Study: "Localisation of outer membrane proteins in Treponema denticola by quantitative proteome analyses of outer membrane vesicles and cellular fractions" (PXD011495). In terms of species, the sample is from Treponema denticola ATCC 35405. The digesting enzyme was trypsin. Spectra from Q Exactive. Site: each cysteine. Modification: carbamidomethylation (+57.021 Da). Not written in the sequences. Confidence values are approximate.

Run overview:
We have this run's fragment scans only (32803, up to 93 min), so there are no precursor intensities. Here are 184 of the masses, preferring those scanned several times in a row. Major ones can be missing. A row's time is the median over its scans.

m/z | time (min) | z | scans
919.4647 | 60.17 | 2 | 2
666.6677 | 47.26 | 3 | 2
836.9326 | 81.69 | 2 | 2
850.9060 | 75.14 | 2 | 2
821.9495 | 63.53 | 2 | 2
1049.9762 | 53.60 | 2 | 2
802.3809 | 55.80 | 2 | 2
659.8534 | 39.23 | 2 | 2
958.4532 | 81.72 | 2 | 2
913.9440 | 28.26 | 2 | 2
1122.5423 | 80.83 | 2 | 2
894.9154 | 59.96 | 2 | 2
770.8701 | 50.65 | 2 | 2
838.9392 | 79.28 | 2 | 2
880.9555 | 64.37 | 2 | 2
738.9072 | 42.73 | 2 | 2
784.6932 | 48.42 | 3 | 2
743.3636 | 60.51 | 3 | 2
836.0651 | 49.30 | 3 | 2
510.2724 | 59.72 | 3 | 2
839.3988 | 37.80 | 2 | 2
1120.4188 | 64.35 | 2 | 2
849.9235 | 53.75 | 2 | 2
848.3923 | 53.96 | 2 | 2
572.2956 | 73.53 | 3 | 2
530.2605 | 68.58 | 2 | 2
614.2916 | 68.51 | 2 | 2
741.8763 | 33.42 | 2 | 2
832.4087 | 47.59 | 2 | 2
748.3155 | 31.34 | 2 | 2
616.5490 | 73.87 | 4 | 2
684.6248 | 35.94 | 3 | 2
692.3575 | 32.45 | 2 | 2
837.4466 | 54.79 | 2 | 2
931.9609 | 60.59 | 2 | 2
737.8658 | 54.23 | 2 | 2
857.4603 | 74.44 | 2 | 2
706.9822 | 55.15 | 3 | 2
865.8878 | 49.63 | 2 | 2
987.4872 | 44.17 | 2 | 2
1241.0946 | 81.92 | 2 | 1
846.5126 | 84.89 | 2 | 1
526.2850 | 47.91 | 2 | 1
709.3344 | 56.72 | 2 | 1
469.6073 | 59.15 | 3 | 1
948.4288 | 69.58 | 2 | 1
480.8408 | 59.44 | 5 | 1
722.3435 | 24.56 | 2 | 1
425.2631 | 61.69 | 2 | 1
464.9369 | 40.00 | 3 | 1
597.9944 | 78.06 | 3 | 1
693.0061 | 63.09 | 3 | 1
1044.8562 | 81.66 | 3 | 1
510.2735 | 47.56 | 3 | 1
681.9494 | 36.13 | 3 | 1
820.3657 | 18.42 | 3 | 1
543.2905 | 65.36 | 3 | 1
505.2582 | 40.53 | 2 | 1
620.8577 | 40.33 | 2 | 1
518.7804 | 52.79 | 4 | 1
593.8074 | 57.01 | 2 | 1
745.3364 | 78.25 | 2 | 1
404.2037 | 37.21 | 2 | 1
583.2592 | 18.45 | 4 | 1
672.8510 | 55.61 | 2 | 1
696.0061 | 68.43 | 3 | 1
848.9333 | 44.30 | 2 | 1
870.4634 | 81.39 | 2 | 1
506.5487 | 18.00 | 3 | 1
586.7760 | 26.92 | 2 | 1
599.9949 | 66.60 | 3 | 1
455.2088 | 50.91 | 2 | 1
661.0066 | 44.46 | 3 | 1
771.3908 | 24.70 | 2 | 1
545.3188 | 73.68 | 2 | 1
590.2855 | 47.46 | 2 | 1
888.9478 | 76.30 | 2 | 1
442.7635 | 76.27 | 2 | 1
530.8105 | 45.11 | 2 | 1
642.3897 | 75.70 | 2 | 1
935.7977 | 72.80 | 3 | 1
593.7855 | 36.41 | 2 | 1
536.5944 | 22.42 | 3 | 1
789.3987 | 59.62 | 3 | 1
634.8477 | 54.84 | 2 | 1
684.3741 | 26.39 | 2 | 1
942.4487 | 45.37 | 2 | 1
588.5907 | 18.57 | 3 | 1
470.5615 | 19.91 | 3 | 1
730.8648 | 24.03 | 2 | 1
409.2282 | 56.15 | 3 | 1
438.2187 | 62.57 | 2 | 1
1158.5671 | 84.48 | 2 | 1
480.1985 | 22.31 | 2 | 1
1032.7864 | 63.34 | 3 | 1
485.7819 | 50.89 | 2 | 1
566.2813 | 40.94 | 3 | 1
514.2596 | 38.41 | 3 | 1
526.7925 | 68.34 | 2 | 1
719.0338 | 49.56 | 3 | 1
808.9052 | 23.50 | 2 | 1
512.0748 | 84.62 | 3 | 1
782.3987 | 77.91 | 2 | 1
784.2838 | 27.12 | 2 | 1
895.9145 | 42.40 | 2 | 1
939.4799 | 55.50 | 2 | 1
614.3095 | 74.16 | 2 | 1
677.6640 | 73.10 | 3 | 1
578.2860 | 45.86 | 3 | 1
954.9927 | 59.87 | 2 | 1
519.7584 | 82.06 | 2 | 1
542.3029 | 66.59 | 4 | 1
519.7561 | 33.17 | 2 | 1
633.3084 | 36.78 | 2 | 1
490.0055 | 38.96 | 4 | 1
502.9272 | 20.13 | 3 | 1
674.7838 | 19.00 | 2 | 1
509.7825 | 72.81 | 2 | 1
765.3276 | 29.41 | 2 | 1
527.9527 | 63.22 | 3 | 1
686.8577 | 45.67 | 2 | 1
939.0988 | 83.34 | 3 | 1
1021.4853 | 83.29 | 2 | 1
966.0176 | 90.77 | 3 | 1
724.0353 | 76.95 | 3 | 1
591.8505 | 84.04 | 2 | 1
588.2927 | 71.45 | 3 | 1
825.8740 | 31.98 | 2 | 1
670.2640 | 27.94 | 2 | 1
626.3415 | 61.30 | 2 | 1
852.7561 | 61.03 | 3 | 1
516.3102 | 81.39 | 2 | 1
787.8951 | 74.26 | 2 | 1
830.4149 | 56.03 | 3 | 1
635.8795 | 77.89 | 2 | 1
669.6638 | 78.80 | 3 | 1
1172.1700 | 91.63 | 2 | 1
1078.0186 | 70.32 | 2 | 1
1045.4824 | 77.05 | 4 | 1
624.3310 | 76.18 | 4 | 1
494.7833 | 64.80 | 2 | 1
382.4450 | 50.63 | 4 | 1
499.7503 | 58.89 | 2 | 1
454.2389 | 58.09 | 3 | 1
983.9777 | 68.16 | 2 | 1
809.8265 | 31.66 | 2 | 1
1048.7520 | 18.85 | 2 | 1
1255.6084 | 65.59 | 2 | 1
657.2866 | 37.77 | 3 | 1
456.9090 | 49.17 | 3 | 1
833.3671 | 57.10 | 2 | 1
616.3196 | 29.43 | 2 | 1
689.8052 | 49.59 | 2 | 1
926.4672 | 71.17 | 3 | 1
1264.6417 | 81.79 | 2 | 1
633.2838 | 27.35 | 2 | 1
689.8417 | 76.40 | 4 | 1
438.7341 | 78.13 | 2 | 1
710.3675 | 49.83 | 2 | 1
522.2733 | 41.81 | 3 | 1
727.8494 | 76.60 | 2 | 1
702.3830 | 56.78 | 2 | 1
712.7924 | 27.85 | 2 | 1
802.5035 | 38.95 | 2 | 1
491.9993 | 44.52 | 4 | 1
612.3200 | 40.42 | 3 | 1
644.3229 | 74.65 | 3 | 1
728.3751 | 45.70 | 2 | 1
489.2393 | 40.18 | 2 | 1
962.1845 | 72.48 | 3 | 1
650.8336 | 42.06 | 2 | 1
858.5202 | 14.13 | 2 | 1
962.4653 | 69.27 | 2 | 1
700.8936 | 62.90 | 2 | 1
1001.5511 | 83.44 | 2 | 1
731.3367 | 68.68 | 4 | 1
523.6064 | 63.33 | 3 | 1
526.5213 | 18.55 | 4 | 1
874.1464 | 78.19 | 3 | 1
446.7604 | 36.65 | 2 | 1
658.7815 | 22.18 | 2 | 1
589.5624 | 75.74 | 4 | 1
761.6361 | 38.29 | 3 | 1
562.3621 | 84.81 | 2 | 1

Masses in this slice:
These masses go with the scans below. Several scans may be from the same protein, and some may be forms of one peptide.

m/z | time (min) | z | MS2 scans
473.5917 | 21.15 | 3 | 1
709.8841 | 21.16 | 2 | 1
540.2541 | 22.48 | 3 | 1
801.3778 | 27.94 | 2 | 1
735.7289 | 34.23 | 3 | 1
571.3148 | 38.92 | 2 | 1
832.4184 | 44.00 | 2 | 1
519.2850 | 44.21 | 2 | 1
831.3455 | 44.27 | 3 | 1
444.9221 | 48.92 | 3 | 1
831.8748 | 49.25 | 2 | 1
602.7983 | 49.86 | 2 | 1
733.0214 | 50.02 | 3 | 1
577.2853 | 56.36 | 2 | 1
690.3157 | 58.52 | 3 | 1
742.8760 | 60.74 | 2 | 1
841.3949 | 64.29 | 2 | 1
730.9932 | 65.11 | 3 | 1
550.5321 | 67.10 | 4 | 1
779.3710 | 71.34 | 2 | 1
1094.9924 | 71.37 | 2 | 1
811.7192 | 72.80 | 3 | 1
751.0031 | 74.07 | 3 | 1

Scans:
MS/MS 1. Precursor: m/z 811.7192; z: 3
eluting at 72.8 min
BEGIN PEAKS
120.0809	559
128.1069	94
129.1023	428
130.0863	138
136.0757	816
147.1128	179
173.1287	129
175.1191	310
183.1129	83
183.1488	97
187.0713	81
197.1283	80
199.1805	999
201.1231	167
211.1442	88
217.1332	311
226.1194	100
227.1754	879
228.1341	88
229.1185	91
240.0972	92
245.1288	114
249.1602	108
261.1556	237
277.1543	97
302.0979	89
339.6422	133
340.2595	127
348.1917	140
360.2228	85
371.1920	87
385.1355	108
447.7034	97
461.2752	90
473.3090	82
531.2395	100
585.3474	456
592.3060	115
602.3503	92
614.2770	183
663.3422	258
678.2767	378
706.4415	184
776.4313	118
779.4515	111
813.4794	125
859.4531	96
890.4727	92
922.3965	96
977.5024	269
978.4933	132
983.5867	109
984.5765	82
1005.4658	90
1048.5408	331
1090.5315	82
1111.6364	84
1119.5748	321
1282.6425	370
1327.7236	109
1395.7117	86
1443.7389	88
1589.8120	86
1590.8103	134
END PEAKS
First choice: KSEEGM(ox)PFFYGGNLEQELVNK at M+1 [85%]
Source protein: YD repeat protein (TDE_1558, Q73MF0)
Annotated peaks:
ion	m/z
y1 +K	147.1128
y2 +N	261.1556
y3 +V	360.2228
y4 +L	473.3090
y5 +E	602.3503
y7 +EQ	859.4531
b5	531.2395
b6 +M(ox)	678.2767
b6(2+)	339.6422
b8 +PF	922.3965
y1-H2O	129.1023
y1-NH3	130.0863
y11-NH3(2+)	592.3060
b6-CH4SO	614.2770
b9-CH4SO	1005.4658
internal-LEQ	371.1920
F immonium	120.0809
Y immonium	136.0757

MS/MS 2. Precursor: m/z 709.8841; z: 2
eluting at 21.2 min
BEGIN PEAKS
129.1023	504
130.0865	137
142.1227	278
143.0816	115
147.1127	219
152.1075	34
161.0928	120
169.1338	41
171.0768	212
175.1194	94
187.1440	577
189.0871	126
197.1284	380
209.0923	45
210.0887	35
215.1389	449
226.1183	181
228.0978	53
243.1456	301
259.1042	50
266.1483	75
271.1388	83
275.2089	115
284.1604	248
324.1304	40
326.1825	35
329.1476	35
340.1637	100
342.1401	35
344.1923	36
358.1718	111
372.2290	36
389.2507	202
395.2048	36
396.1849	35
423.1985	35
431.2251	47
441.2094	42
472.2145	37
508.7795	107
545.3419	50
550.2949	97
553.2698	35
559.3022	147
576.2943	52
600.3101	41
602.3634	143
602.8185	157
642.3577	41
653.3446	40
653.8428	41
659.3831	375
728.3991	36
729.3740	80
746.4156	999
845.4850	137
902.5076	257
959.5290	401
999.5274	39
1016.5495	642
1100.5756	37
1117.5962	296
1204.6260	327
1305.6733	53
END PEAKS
First choice: ITSTGGGVSGGGVNKK [99%]
Source protein: YD repeat protein (TDE_1558, Q73MF0)
Annotated peaks:
ion	m/z
y1 +K	147.1127
y2 +K	275.2089
y3 +N	389.2507
y5 +GV	545.3419
y6 +G	602.3634
y7 +G	659.3831
y8 +S	746.4156
y9 +V	845.4850
y10 +G	902.5076
y11 +G	959.5290
y12 +G	1016.5495
y12(2+)	508.7795
y13 +T	1117.5962
y13(2+)	559.3022
y14 +S	1204.6260
y14(2+)	602.8185
y15 +T	1305.6733
y15(2+)	653.3446
b2 +IT	215.1389
y1-H2O	129.1023
y1-NH3	130.0865
y3-NH3	372.2290
y7-NH3	642.3577
y8-H2O	728.3991
y12-NH3	999.5274
y13-NH3	1100.5756
y13-H2O(2+)	550.2949
b2-H2O	197.1284
b3-H2O	284.1604
a2	187.1440
internal-TS-CO	161.0928
internal-TS-H2O	171.0768
internal-TS	189.0871
internal-NK	243.1456
internal-SGGG	259.1042
internal-GVN	271.1388
y15(2+) iso1	653.8428

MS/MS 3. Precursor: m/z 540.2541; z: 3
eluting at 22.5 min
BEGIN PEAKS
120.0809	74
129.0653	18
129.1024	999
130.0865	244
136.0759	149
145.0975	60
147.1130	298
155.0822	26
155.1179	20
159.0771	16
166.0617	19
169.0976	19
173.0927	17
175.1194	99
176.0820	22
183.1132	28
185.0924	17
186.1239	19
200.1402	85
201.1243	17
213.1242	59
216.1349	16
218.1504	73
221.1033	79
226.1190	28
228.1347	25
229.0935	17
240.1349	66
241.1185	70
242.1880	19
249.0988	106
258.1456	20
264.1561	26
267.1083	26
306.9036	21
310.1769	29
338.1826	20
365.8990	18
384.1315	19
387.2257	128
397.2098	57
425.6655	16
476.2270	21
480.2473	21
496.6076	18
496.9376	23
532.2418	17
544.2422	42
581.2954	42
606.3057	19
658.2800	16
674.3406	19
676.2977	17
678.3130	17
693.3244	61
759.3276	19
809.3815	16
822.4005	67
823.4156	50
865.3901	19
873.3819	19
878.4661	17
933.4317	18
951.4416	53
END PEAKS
First choice: LKETDSANNTM(ox)SYK at M+1 [99%]
Source protein: YD repeat protein (TDE_1558, Q73MF0)
Annotated peaks:
ion	m/z
y1 +K	147.1130
y2 +Y	310.1769
y3 +S	397.2098
y4 +M(ox)	544.2422
y6 +NT	759.3276
y7 +N	873.3819
b2 +LK	242.1880
b6	674.3406
y1-H2O	129.1024
y1-NH3	130.0865
y4-CH4SO	480.2473
y5-CH4SO	581.2954
precursor(2+)	809.3815
Y immonium	136.0759

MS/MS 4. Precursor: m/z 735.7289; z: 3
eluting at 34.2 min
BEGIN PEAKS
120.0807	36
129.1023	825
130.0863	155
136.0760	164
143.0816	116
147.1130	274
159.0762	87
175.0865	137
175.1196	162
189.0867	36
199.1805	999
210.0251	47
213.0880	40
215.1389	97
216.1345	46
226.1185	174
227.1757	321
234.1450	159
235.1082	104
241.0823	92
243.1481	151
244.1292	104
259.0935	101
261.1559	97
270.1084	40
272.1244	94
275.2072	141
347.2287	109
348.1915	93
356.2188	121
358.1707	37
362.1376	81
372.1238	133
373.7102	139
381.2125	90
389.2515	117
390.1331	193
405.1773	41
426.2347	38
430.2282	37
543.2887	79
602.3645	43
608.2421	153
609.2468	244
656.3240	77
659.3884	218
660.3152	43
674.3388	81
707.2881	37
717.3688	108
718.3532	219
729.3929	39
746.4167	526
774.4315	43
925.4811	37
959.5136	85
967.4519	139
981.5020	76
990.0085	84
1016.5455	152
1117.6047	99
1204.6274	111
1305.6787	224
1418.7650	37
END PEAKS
Against scan 2, the neutral mass is about 786.41 Da heavier. Recurring here: that scan's y3, y6, y7, y8, y12, y13, y14 and y15.
First choice: IIETSDKITSTGGGVSGGGVNKK [99%]
Source protein: YD repeat protein (TDE_1558, Q73MF0)
Annotated peaks:
ion	m/z
y1 +K	147.1130
y2 +K	275.2072
y3 +N	389.2515
y6 +GGV	602.3645
y7 +G	659.3884
y8 +S	746.4167
y8(2+)	373.7102
y12	1016.5455
y13 +T	1117.6047
y14 +S	1204.6274
y15 +T	1305.6787
y16 +I	1418.7650
y20(2+)	925.4811
y21(2+) +E	990.0085
b2 +II	227.1757
b3 +E	356.2188
y1-H2O	129.1023
y1-NH3	130.0863
y8-NH3	729.3929
y21-NH3(2+)	981.5020
a2	199.1805
internal-TG	159.0762
internal-TS	189.0867
internal-IT	215.1389
internal-DK-CO	216.1345
internal-DK	244.1292

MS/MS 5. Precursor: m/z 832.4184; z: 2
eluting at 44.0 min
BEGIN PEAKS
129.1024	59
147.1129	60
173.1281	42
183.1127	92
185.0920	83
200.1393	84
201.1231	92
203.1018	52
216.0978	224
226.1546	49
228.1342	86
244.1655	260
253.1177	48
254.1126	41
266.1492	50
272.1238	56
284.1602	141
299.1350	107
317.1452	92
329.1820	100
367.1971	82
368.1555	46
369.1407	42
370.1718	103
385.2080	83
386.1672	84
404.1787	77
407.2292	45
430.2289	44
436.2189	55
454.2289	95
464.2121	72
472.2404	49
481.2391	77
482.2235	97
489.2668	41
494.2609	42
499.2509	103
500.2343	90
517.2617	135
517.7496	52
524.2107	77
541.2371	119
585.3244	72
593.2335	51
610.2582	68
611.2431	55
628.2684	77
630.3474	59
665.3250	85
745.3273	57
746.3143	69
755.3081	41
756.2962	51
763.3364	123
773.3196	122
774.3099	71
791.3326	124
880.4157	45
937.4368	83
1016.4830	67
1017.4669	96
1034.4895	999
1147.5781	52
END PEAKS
First choice: LSTTNIPGSQGNSYPK [99%]
Source protein: YD repeat protein (TDE_1558, Q73MF0)
Annotated peaks:
ion	m/z
y1 +K	147.1129
y2 +P	244.1655
y3 +Y	407.2292
y4 +S	494.2609
y6 +GN	665.3250
y8 +SQ	880.4157
y9 +G	937.4368
y10 +P	1034.4895
y10(2+)	517.7496
y11 +I	1147.5781
b2 +LS	201.1231
b5 +TTN	517.2617
b6 +I	630.3474
y1-H2O	129.1024
y2-H2O	226.1546
y10-H2O	1016.4830
y10-NH3	1017.4669
b2-H2O	183.1127
b3-H2O	284.1602
b4-H2O	385.2080
b5-H2O	499.2509
b5-NH3	500.2343
a2	173.1281
a5	489.2668
internal-TT-H2O	185.0920
internal-NI-CO	200.1393
internal-TT	203.1018
internal-TN	216.0978
internal-NI	228.1342
internal-TTN-H2O	299.1350
internal-TTN	317.1452
internal-TNI	329.1820
internal-PGSQ	370.1718
internal-STTN	404.1787
internal-TTNI	430.2289
internal-PGSQGN	541.2371

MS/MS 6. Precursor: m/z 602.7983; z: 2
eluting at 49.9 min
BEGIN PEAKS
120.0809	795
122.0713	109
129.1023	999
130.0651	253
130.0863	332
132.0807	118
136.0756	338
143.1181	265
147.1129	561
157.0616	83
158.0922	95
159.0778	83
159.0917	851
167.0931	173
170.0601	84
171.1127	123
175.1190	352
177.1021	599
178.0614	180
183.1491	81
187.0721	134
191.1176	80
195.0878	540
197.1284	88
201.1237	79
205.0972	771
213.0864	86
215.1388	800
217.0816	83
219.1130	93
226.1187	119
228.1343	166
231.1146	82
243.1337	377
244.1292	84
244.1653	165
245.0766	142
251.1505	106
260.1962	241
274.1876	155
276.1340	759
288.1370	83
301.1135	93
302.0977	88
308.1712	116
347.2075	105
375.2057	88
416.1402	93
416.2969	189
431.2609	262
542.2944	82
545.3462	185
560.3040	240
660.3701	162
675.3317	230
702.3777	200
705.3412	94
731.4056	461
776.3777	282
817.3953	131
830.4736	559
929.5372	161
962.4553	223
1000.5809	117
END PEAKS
First choice: IEWTDEGNIK [99%]
Source protein: YD repeat protein (TDE_1558, Q73MF0)
Annotated peaks:
ion	m/z
y1 +K	147.1129
y2 +I	260.1962
y4 +GN	431.2609
y5 +E	560.3040
y6 +D	675.3317
y7 +T	776.3777
y8 +W	962.4553
b2 +IE	243.1337
y1-H2O	129.1023
y1-NH3	130.0863
y5-H2O	542.2944
a2	215.1388
internal-EGN	301.1135
internal-DEG	302.0977
internal-DEGN	416.1402
W immonium	159.0917

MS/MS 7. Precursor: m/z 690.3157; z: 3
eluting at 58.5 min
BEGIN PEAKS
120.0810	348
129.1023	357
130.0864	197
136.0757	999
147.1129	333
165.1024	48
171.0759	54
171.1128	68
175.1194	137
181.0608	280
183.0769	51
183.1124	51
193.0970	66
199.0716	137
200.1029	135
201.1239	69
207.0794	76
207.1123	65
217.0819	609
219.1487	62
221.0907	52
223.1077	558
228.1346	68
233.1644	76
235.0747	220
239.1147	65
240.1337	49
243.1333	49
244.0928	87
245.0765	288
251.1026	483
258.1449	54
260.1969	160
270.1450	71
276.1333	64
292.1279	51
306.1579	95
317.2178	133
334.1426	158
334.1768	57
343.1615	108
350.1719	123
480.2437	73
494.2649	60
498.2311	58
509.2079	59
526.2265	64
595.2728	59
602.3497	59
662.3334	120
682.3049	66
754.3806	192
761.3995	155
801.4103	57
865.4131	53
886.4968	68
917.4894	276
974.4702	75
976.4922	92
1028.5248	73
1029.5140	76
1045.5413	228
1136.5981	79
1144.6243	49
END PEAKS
First choice: DETGETHYSYGNLNEVIK [80%]
Source protein: YD repeat protein (TDE_1558, Q73MF0), if the peptide is right
Annotated peaks:
ion	m/z
y1 +K	147.1129
y2 +I	260.1969
y5 +NEV	602.3497
y8 +GNL	886.4968
y10 +SY	1136.5981
b2 +DE	245.0765
y1-H2O	129.1023
y1-NH3	130.0864
a2	217.0819
internal-NEV	343.1615
Y immonium	136.0757

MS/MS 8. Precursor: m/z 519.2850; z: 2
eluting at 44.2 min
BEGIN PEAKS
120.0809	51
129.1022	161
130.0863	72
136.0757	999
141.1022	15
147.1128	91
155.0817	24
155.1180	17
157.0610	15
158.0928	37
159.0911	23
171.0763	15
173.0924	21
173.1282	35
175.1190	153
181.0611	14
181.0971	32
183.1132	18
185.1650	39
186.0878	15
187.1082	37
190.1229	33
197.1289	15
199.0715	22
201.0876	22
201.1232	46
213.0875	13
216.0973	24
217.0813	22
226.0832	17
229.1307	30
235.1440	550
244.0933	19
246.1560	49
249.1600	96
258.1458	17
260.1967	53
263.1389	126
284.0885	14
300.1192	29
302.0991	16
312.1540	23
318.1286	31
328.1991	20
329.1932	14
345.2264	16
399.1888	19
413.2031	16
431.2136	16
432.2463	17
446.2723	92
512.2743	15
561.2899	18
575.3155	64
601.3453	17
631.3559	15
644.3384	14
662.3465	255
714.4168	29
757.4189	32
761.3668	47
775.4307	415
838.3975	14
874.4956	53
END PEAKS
First choice: YVLSEVTAR [99%]
Source protein: YD repeat protein (TDE_1558, Q73MF0)
Annotated peaks:
ion	m/z
y1 +R	175.1190
y2 +A	246.1560
y4 +VT	446.2723
y5 +E	575.3155
y6 +S	662.3465
y7 +L	775.4307
y8 +V	874.4956
b2 +YV	263.1389
y1-NH3	158.0928
y2-NH3	229.1307
y3-H2O	329.1932
y6-H2O	644.3384
y7-H2O	757.4189
a2	235.1440
internal-TA-H2O	155.0817
internal-TA	173.0924
internal-LS-CO	173.1282
internal-LS-H2O	183.1132
internal-SE-H2O	199.0715
internal-LS	201.1232
internal-SE	217.0813
Y immonium	136.0757

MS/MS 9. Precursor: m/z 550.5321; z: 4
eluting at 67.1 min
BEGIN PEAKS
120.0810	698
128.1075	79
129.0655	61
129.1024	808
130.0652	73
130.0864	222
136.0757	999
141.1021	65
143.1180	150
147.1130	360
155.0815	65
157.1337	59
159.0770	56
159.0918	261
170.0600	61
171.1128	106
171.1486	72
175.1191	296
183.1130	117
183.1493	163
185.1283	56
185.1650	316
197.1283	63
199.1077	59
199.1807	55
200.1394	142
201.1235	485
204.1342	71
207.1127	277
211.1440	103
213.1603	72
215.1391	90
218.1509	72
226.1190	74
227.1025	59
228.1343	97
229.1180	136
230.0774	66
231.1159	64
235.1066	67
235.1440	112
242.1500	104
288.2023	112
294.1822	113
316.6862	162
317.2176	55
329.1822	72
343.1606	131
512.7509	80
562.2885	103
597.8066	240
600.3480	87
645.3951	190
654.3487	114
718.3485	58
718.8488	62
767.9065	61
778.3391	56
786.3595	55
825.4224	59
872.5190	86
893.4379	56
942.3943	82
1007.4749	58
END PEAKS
First choice: AYDAKDNLLAVNYDMLGRR at M+1 [99%]
Source protein: YD repeat protein (TDE_1558, Q73MF0)
Annotated peaks:
ion	m/z
y1 +R	175.1191
y3(3+) +GR	130.0864
y5(2+) +ML	316.6862
y8(2+) +NYD	512.7509
y9(2+) +V	562.2885
y10(2+) +A	597.8066
y11(2+) +L	654.3487
y13(2+) +NL	767.9065
y14(2+) +D	825.4224
b2 +AY	235.1066
b7	778.3391
y7-NH3	893.4379
y8-NH3	1007.4749
a2	207.1127
internal-DNL	343.1606
Y immonium	136.0757

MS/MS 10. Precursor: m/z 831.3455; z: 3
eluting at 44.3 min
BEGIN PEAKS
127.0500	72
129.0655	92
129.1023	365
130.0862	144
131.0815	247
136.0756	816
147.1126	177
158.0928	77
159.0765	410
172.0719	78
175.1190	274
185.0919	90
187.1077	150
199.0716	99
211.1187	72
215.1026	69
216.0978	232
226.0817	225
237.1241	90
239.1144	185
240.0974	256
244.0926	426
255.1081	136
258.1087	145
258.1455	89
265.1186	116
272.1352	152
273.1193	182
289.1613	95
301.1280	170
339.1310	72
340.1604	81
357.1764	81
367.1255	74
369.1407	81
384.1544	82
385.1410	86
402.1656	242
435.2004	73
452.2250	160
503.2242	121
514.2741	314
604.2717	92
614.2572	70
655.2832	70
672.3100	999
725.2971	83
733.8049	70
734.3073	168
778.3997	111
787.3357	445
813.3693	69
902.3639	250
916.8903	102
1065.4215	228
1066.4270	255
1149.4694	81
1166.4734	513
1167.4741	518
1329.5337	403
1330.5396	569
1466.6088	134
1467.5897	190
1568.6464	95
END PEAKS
First choice: TGNEQEYTTHYTYDDGYYNR at M+2 [99%]
Source protein: YD repeat protein (TDE_1558, Q73MF0)
Annotated peaks:
ion	m/z
y1 +R	175.1190
y2 +N	289.1613
y3 +Y	452.2250
y5 +GY	672.3100
y6 +D	787.3357
y7 +D	902.3639
y8 +Y	1065.4215
y9 +T	1166.4734
y10 +Y	1329.5337
y11 +H	1466.6088
y11(2+)	733.8049
b2 +TG	159.0765
b3 +N	273.1193
b4 +E	402.1656
y1-NH3	158.0928
y2-NH3	272.1352
y3-NH3	435.2004
y5-NH3	655.2832
b3-H2O	255.1081
b4-H2O	384.1544
a2	131.0815
internal-GN	172.0719
internal-TH-CO	211.1187
internal-NE-CO	216.0978
internal-NE-H2O	226.0817
internal-YT-CO	237.1241
internal-TH	239.1144
internal-EQ-H2O	240.0974
internal-NE	244.0926
internal-EQ	258.1087
internal-YT	265.1186
internal-HY	301.1280
internal-TTH	340.1604
internal-YTTH	503.2242
Y immonium	136.0756
y11(2+) iso1	734.3073
y8 iso1	1066.4270
y9 iso1	1167.4741
y10 iso1	1330.5396

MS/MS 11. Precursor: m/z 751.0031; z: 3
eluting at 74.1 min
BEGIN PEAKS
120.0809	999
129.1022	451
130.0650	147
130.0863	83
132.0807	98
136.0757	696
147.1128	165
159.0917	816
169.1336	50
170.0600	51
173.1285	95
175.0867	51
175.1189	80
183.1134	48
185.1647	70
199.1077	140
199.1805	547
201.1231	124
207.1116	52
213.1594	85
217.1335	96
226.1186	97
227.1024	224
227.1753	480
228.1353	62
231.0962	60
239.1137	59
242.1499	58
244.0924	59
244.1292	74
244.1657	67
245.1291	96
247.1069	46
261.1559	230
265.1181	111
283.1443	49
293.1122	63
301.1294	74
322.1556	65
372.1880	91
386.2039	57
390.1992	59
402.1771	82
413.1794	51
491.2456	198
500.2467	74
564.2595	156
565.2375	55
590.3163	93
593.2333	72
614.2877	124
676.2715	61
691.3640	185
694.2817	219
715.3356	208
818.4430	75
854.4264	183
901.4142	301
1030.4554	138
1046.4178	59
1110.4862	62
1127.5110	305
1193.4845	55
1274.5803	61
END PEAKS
First choice: YEYHTPADSFWYTVTENK [99%]
Source protein: YD repeat protein (TDE_1558, Q73MF0)
Annotated peaks:
ion	m/z
y1 +K	147.1128
y2 +N	261.1559
y3 +E	390.1992
y4 +T	491.2456
y5 +V	590.3163
y6 +T	691.3640
y7 +Y	854.4264
b2 +YE	293.1122
b4 +YH	593.2333
b5 +T	694.2817
y1-H2O	129.1022
y1-NH3	130.0863
y2-NH3	244.1292
y3-H2O	372.1880
b5-H2O	676.2715
b9-H2O	1046.4178
b10-H2O	1193.4845
a2	265.1181
a4	565.2375
internal-TV-CO	173.1285
internal-TV-H2O	183.1134
internal-TP	199.1077
internal-TV	201.1231
internal-TE	231.0962
internal-HT	239.1137
internal-EN	244.0924
internal-YH	301.1294
internal-YHT	402.1771
F immonium	120.0809
Y immonium	136.0757
W immonium	159.0917

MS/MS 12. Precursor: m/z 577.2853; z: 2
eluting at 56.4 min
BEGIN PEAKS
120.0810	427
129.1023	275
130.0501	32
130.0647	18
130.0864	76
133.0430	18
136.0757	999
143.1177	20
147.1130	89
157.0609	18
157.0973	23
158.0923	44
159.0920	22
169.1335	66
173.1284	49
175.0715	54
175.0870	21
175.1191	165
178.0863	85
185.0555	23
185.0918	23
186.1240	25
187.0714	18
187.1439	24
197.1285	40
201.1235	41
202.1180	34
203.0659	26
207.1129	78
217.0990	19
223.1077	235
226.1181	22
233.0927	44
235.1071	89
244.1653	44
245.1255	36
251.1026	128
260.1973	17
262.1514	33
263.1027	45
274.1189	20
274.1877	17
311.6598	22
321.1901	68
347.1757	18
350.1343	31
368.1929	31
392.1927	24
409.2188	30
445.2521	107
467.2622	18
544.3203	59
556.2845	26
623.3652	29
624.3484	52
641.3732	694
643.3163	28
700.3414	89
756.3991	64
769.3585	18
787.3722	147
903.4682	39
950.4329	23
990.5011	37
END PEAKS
First choice: YSFDPVGNVR [99%]
Source protein: YD repeat protein (TDE_1558, Q73MF0)
Annotated peaks:
ion	m/z
y1 +R	175.1191
y2 +V	274.1877
y4 +GN	445.2521
y5 +V	544.3203
y6 +P	641.3732
y6(2+)	321.1901
y7 +D	756.3991
y8 +F	903.4682
y9 +S	990.5011
b2 +YS	251.1026
y1-NH3	158.0923
y6-NH3	624.3484
b2-H2O	233.0927
a2	223.1077
internal-VG-CO	129.1023
internal-VG	157.0973
internal-PV-CO	169.1335
internal-PV	197.1285
internal-SF-CO	207.1129
internal-SF-H2O	217.0990
internal-SF	235.1071
internal-FD	263.1027
internal-SFD	350.1343
internal-PVGN	368.1929
internal-PVGNV	467.2622
F immonium	120.0810
Y immonium	136.0757
Probably co-isolated: DSYSGSFFSR [z=2] - b2 203.0659, y2 262.1514, y3 409.2188, y4 556.2845, y5 643.3163, y6 700.3414, y7 787.3722, y8 950.4329

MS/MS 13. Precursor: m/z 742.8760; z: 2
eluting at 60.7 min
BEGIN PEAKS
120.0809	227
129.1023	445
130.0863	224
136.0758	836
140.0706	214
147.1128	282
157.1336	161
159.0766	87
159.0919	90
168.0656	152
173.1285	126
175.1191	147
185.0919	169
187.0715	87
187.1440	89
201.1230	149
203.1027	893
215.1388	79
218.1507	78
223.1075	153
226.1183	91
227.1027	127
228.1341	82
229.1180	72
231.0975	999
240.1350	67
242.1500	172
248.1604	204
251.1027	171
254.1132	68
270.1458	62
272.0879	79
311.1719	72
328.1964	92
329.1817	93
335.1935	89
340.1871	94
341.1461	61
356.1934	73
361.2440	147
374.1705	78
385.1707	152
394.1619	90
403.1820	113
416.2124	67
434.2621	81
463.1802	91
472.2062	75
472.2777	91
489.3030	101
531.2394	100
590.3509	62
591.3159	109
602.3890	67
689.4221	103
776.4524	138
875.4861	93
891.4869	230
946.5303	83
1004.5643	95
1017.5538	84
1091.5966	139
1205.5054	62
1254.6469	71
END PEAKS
First choice: TEYSIDSSLQITK [99%]
Source protein: YD repeat protein (TDE_1558, Q73MF0)
Annotated peaks:
ion	m/z
y1 +K	147.1128
y2 +T	248.1604
y3 +I	361.2440
y4 +Q	489.3030
y5 +L	602.3890
y6 +S	689.4221
y7 +S	776.4524
y8 +D	891.4869
y9 +I	1004.5643
y10 +S	1091.5966
y11 +Y	1254.6469
b2 +TE	231.0975
b3 +Y	394.1619
y1-H2O	129.1023
y1-NH3	130.0863
y4-NH3	472.2777
b4-H2O	463.1802
a2	203.1027
internal-SI-CO	173.1285
internal-IT-CO	187.1440
internal-SI	201.1230
internal-IT	215.1388
internal-YS-CO	223.1075
internal-ID	229.1180
internal-LQ	242.1500
internal-YS	251.1027
internal-SLQ-H2O	311.1719
internal-SLQ	329.1817
internal-SIDS	403.1820
internal-SSLQ	416.2124
Y immonium	136.0758

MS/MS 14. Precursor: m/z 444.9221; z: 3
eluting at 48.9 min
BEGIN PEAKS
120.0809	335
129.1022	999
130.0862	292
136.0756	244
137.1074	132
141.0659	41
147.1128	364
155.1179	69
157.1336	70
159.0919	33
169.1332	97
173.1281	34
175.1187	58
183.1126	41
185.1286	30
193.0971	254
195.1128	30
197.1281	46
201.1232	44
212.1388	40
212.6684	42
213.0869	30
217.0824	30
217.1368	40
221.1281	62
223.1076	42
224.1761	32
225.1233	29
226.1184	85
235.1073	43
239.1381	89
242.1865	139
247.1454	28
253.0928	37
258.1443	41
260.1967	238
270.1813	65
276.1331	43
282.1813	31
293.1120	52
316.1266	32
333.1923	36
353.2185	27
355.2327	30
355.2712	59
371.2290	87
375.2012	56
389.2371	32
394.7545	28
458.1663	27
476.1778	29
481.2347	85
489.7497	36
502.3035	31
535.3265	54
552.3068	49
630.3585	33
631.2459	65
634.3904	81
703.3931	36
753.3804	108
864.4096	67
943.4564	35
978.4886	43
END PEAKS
First choice: IKLPQGGSYELK [99%]
Source protein: YD repeat protein (TDE_1558, Q73MF0)
Annotated peaks:
ion	m/z
y1 +K	147.1128
y2 +L	260.1967
y3 +E	389.2371
y4 +Y	552.3068
y7 +GGS	753.3804
y9 +PQ	978.4886
y9(2+)	489.7497
b2 +IK	242.1865
b3 +L	355.2712
y1-H2O	129.1022
y1-NH3	130.0862
y3-H2O	371.2290
y8-NH3	864.4096
y9-NH3(2+)	481.2347
b2-H2O	224.1761
b3-H2O(2+)	169.1332
b5-NH3(2+)	282.1813
Y immonium	136.0756

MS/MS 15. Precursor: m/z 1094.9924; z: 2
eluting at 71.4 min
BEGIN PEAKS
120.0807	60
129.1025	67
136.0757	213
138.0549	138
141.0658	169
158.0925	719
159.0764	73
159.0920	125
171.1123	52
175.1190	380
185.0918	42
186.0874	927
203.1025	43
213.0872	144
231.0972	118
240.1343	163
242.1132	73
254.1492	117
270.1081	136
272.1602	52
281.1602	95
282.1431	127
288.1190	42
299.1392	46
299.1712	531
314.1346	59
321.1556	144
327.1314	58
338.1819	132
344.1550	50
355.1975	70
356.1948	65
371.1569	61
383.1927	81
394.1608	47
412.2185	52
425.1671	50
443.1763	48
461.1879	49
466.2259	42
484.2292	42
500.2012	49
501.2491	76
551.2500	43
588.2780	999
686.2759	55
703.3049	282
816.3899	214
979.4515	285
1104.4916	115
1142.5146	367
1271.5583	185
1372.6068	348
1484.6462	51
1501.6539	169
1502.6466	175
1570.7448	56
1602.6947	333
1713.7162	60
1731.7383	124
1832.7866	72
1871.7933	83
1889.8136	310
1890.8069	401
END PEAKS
First choice: NAIGTETETEYYIDSYYR at M+1 [99%]
Source protein: YD repeat protein (TDE_1558, Q73MF0)
Annotated peaks:
ion	m/z
y1 +R	175.1190
y2 +Y	338.1819
y3 +Y	501.2491
y4 +S	588.2780
y5 +D	703.3049
y6 +I	816.3899
y7 +Y	979.4515
y8 +Y	1142.5146
y9 +E	1271.5583
y11 +ET	1501.6539
y12 +T	1602.6947
y13 +E	1731.7383
y14 +T	1832.7866
y15 +G	1889.8136
b2 +NA	186.0874
b3 +I	299.1712
b4 +G	356.1948
y2-NH3	321.1556
y5-NH3	686.2759
y13-H2O	1713.7162
y15-H2O	1871.7933
b3-H2O	281.1602
b3-NH3	282.1431
a2	158.0925
internal-GT-H2O	141.0658
internal-GT	159.0764
internal-IG	171.1123
internal-TE-CO	203.1025
internal-TE-H2O	213.0872
internal-TE	231.0972
internal-IGT-H2O	254.1492
internal-GTE-H2O	270.1081
internal-IGT	272.1602
internal-GTE	288.1190
internal-YY-CO	299.1392
internal-YY	327.1314
internal-TEY	394.1608
internal-TETE	461.1879
Y immonium	136.0757
y11 iso1	1502.6466
y15 iso1	1890.8069

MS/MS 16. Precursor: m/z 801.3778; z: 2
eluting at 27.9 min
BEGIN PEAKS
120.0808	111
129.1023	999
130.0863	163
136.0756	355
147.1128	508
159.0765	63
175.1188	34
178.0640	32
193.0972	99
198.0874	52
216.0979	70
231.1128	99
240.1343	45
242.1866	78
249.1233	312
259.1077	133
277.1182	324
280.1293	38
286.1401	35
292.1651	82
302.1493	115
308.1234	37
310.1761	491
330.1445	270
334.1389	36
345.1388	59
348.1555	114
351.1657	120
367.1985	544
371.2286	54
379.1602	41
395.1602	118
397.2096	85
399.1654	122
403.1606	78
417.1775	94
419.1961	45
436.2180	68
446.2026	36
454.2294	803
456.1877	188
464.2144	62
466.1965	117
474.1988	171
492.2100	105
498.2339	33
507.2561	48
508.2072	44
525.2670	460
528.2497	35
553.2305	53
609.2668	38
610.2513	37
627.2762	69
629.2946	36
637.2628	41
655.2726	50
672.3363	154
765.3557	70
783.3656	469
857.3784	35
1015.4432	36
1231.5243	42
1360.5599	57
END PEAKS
First choice: LKETDSANNTMSYK [98%]
Source protein: YD repeat protein (TDE_1558, Q73MF0)
Annotated peaks:
ion	m/z
y1 +K	147.1128
y2 +Y	310.1761
y3 +S	397.2096
y4 +M	528.2497
y5 +T	629.2946
y7 +NN	857.3784
y9 +SA	1015.4432
y11 +TD	1231.5243
y12 +E	1360.5599
b2 +LK	242.1866
b3 +E	371.2286
y1-H2O	129.1023
y1-NH3	130.0863
y2-H2O	292.1651
Y immonium	136.0756

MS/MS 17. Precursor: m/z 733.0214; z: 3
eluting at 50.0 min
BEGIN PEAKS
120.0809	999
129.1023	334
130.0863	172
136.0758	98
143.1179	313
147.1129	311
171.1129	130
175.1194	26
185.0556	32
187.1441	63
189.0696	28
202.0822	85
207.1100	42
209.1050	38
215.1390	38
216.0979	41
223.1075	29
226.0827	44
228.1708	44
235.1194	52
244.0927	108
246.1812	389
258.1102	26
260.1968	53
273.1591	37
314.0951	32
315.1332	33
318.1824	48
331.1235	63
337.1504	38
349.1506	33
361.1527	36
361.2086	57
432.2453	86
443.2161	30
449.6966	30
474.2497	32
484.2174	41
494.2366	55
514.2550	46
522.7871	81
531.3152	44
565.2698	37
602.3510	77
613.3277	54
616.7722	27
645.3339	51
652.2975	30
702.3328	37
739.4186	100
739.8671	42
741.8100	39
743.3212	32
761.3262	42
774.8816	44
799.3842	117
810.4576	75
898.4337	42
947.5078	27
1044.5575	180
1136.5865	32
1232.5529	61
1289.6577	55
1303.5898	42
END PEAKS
First choice: KDETGETHYSYGNLNEVIK [90%]
Source protein: YD repeat protein (TDE_1558, Q73MF0)
Annotated peaks:
ion	m/z
y1 +K	147.1129
y2 +I	260.1968
y5 +NEV	602.3510
y10	1136.5865
b7	761.3262
b8(2+) +H	449.6966
b13(2+)	741.8100
y1-H2O	129.1023
y1-NH3	130.0863
b7-H2O	743.3212
Y immonium	136.0758
Probably co-isolated: GLFSNEAGMGSTPHAHAVADVK [z=3] - b2 171.1129, y2 246.1812, b3 318.1824, y3 361.2086, y4 432.2453, y5 531.3152, y9 947.5078, y10 1044.5575, y13 1289.6577

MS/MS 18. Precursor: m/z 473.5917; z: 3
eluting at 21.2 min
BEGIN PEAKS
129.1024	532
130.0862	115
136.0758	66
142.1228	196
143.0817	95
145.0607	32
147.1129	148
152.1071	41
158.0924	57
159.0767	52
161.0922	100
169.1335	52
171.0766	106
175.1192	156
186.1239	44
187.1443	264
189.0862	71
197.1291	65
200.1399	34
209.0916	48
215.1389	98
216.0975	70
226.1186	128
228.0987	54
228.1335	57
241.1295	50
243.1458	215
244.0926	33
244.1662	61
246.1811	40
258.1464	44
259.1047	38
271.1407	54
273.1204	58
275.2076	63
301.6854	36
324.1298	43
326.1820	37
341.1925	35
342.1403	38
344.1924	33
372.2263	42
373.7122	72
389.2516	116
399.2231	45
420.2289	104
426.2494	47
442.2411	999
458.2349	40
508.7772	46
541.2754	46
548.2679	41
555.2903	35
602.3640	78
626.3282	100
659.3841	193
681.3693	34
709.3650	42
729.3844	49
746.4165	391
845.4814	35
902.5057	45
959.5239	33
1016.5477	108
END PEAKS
The same neutral mass as scan 2, at another charge and at about the same time. Shared peaks include scan 2's y6, y7, y8, y9, y10, y11, y12 and y12(2+).
First choice: ITSTGGGVSGGGVNKK [99%]
Source protein: YD repeat protein (TDE_1558, Q73MF0)
Annotated peaks:
ion	m/z
y1 +K	147.1129
y2 +K	275.2076
y3 +N	389.2516
y6 +GGV	602.3640
y6(2+)	301.6854
y7 +G	659.3841
y8 +S	746.4165
y8(2+)	373.7122
y9 +V	845.4814
y10 +G	902.5057
y11 +G	959.5239
y12 +G	1016.5477
y12(2+)	508.7772
b2 +IT	215.1389
y1-H2O	129.1024
y1-NH3	130.0862
y3-NH3	372.2263
y8-NH3	729.3844
b2-H2O	197.1291
a2	187.1443
internal-TGG	216.0975
internal-SGGG	259.1047
internal-GVN	271.1407
internal-TGGG	273.1204

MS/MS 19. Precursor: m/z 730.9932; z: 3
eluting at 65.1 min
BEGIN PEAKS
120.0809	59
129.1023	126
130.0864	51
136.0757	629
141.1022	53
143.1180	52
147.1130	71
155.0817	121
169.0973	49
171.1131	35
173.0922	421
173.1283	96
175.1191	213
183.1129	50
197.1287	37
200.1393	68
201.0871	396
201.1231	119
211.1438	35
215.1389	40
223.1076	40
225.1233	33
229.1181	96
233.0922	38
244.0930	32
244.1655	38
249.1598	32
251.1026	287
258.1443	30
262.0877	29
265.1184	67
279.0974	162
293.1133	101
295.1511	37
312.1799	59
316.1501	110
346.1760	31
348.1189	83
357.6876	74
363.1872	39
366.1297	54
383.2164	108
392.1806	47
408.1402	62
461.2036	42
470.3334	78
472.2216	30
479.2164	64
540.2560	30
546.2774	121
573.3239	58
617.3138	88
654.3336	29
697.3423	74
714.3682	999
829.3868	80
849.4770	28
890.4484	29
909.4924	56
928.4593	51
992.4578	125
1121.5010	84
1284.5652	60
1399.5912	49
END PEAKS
First choice: AELDYSLDYEYDPAYAHR [99%]
Source protein: YD repeat protein (TDE_1558, Q73MF0)
Annotated peaks:
ion	m/z
y1 +R	175.1191
y2 +H	312.1799
y3 +A	383.2164
y4 +Y	546.2774
y5 +A	617.3138
y6 +P	714.3682
y6(2+)	357.6876
y8 +YD	992.4578
y9 +E	1121.5010
y10 +Y	1284.5652
y11 +D	1399.5912
b2 +AE	201.0871
y2-NH3	295.1511
y6-NH3	697.3423
a2	173.0922
internal-PA-CO	141.1022
internal-PA	169.0973
internal-SL-CO	173.1283
internal-SL-H2O	183.1129
internal-SL	201.1231
internal-YS-CO	223.1076
internal-LD	229.1181
internal-YS-H2O	233.0922
internal-YS	251.1026
internal-YE-CO	265.1184
internal-DY	279.0974
internal-YE	293.1133
internal-SLD	316.1501
internal-DYS-H2O	348.1189
internal-DYS	366.1297
internal-LDY	392.1806
internal-DYE	408.1402
internal-LDYS	479.2164
internal-PAYAH	540.2560
Y immonium	136.0757

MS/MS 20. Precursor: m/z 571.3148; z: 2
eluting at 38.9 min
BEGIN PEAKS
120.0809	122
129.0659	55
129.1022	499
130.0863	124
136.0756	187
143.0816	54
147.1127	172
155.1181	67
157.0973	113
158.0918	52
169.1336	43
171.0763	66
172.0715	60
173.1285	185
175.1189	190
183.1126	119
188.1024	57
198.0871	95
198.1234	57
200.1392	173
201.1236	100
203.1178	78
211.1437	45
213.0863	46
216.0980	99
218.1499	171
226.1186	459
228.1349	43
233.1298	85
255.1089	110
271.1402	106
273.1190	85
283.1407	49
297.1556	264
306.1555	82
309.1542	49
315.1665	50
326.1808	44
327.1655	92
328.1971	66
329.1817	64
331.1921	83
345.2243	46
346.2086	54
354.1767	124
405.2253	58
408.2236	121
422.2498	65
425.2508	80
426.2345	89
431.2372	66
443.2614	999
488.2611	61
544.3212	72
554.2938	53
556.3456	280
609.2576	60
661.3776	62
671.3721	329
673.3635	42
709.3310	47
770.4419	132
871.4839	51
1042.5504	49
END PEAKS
First choice: VGNTVDLPQAK [99%]
Source protein: YD repeat protein (TDE_1558, Q73MF0)
Annotated peaks:
ion	m/z
y1 +K	147.1127
y2 +A	218.1499
y3 +Q	346.2086
y4 +P	443.2614
y5 +L	556.3456
y6 +D	671.3721
y7 +V	770.4419
y8 +T	871.4839
y10 +GN	1042.5504
b2 +VG	157.0973
b3 +N	271.1402
y1-NH3	130.0863
y2-H2O	200.1392
y2-NH3	201.1236
y3-H2O	328.1971
y3-NH3	329.1817
y4-H2O	425.2508
y4-NH3	426.2345
b4-H2O	354.1767
a2	129.1022
internal-GN	172.0715
internal-NT-CO	188.1024
internal-NT-H2O	198.0871
internal-PQ-CO	198.1234
internal-LP	211.1437
internal-NT	216.0980
internal-PQ	226.1186
internal-GNT-H2O	255.1089
internal-GNT	273.1190
internal-PQA	297.1556
internal-NTV	315.1665

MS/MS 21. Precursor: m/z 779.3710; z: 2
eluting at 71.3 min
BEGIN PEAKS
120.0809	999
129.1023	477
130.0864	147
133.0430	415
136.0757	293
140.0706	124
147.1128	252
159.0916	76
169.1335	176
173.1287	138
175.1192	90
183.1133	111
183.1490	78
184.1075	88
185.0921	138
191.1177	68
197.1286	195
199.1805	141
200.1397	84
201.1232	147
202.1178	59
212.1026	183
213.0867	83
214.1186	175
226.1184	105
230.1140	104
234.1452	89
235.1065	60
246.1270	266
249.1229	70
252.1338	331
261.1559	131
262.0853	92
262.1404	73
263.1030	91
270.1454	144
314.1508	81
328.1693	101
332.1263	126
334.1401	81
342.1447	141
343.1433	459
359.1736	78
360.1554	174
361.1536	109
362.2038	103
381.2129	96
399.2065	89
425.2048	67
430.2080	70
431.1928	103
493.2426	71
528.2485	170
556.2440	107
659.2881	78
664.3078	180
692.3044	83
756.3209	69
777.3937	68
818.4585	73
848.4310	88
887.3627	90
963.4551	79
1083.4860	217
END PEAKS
First choice: QTFAFDAIGNMTNK [99%]
Source protein: YD repeat protein (TDE_1558, Q73MF0)
Annotated peaks:
ion	m/z
y1 +K	147.1128
y2 +N	261.1559
y3 +T	362.2038
y4 +M	493.2426
y6 +GN	664.3078
y7 +I	777.3937
y8 +A	848.4310
y9 +D	963.4551
b2 +QT	230.1140
y1-H2O	129.1023
y1-NH3	130.0864
b2-H2O	212.1026
b2-NH3	213.0867
b3-H2O	359.1736
b3-NH3	360.1554
b4-H2O	430.2080
b4-NH3	431.1928
b6-H2O	692.3044
a2	202.1178
internal-AFD	334.1401
F immonium	120.0809

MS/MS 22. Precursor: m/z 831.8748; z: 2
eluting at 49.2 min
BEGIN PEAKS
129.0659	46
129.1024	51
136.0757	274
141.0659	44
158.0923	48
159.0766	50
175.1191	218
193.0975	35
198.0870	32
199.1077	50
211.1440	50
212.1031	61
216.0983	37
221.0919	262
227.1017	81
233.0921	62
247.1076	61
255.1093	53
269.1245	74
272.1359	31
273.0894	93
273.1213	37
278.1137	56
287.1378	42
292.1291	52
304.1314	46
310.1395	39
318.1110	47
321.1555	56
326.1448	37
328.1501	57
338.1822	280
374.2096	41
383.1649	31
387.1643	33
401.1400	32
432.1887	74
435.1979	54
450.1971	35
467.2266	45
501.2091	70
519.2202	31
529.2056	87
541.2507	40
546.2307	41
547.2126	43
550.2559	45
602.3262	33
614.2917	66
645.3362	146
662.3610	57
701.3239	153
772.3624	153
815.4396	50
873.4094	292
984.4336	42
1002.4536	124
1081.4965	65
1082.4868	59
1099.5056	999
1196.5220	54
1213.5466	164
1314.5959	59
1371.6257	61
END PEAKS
First choice: YGAGTNPETASFEYR [99%]
Source protein: YD repeat protein (TDE_1558, Q73MF0)
Annotated peaks:
ion	m/z
y1 +R	175.1191
y2 +Y	338.1822
y3 +E	467.2266
y4 +F	614.2917
y5 +S	701.3239
y6 +A	772.3624
y7 +T	873.4094
y8 +E	1002.4536
y9 +P	1099.5056
y9(2+)	550.2559
y10 +N	1213.5466
y11 +T	1314.5959
y12 +G	1371.6257
b2 +YG	221.0919
b3 +A	292.1291
b5 +GT	450.1971
b12	1196.5220
y1-NH3	158.0923
y2-NH3	321.1555
y8-H2O	984.4336
y9-H2O	1081.4965
y9-NH3	1082.4868
y9-H2O(2+)	541.2507
b5-H2O	432.1887
b6-H2O	546.2307
b6-NH3	547.2126
a2	193.0975
internal-GA	129.0659
internal-GT-H2O	141.0659
internal-GT	159.0766
internal-TN-H2O	198.0870
internal-PE-CO	199.1077
internal-NP	212.1031
internal-TN	216.0983
internal-PE	227.1017
internal-GTN-H2O	255.1093
internal-GTN	273.1213
internal-PET-H2O	310.1395
internal-PET	328.1501
Y immonium	136.0757

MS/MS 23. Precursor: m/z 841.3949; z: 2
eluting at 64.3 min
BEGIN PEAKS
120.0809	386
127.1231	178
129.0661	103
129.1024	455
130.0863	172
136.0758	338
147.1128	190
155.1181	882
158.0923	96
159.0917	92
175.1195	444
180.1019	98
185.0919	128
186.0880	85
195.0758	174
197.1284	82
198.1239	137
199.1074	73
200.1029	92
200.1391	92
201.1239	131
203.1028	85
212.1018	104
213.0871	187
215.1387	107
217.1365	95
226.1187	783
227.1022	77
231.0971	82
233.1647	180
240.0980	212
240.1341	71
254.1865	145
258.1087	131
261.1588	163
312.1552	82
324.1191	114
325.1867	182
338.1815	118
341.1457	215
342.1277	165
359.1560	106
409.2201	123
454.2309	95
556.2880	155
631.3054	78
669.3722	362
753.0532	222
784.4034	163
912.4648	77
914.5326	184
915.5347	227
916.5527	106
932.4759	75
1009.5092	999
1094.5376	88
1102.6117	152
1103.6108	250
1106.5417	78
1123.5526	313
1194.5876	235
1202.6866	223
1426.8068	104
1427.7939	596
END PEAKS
First choice: ETEQANPQDLFAYR [95%]
Source protein: YD repeat protein (TDE_1558, Q73MF0)
Annotated peaks:
ion	m/z
y1 +R	175.1195
y2 +Y	338.1815
y3 +A	409.2201
y4 +F	556.2880
y5 +L	669.3722
y6 +D	784.4034
y7 +Q	912.4648
y8 +P	1009.5092
y9 +N	1123.5526
y10 +A	1194.5876
b2 +ET	231.0971
y1-NH3	158.0923
y9-NH3	1106.5417
b2-H2O	213.0871
b3-H2O	342.1277
a2	203.1028
internal-PQD	341.1457
internal-TEQ	359.1560
internal-PQDL	454.2309
F immonium	120.0809
Y immonium	136.0758

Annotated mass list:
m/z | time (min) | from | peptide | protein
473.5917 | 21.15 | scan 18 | ITSTGGGVSGGGVNKK | YD repeat protein (Q73MF0)
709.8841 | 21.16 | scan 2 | ITSTGGGVSGGGVNKK | YD repeat protein (Q73MF0)
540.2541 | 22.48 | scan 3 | LKETDSANNTM(ox)SYK at M+1 | YD repeat protein (Q73MF0)
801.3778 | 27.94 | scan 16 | LKETDSANNTMSYK | YD repeat protein (Q73MF0)
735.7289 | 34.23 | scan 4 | IIETSDKITSTGGGVSGGGVNKK | YD repeat protein (Q73MF0)
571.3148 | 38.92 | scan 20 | VGNTVDLPQAK | YD repeat protein (Q73MF0)
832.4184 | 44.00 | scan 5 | LSTTNIPGSQGNSYPK | YD repeat protein (Q73MF0)
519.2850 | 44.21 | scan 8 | YVLSEVTAR | YD repeat protein (Q73MF0)
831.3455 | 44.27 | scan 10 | TGNEQEYTTHYTYDDGYYNR at M+2 | YD repeat protein (Q73MF0)
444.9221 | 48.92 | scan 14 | IKLPQGGSYELK | YD repeat protein (Q73MF0)
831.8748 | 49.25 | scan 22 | YGAGTNPETASFEYR | YD repeat protein (Q73MF0)
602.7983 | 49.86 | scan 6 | IEWTDEGNIK | YD repeat protein (Q73MF0)
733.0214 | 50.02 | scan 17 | KDETGETHYSYGNLNEVIK | YD repeat protein (Q73MF0)
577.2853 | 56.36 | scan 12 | YSFDPVGNVR | YD repeat protein (Q73MF0)
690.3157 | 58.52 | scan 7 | DETGETHYSYGNLNEVIK (uncertain) | YD repeat protein (Q73MF0), if the peptide is right
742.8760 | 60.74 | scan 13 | TEYSIDSSLQITK | YD repeat protein (Q73MF0)
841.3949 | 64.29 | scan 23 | ETEQANPQDLFAYR | YD repeat protein (Q73MF0)
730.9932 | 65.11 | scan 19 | AELDYSLDYEYDPAYAHR | YD repeat protein (Q73MF0)
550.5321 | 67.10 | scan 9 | AYDAKDNLLAVNYDMLGRR at M+1 | YD repeat protein (Q73MF0)
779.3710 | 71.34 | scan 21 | QTFAFDAIGNMTNK | YD repeat protein (Q73MF0)
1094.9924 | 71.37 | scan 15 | NAIGTETETEYYIDSYYR at M+1 | YD repeat protein (Q73MF0)
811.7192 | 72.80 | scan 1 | KSEEGM(ox)PFFYGGNLEQELVNK at M+1 | YD repeat protein (Q73MF0)
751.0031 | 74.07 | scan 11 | YEYHTPADSFWYTVTENK | YD repeat protein (Q73MF0)

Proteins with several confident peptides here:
- Scans 1, 2, 3, 4, 5, 6, 8, 9, 10, 11, 12, 13, 14, 15, 16, 17, 18, 19, 20, 21, 22 and 23: 20 peptides of YD repeat protein (TDE_1558, Q73MF0). These scans cover residues 1593-1615, 1934-1945, 1949-1968, 1975-1994, 2009-2026, 2166-2175, 2223-2236, 2272-2289, 2348-2368, 2413-2425, 2473-2491, 2567-2585, 2593-2607, 2706-2715, 2766-2813 and 2870-2883 of its 3320 residues. Scan 7 may belong here too.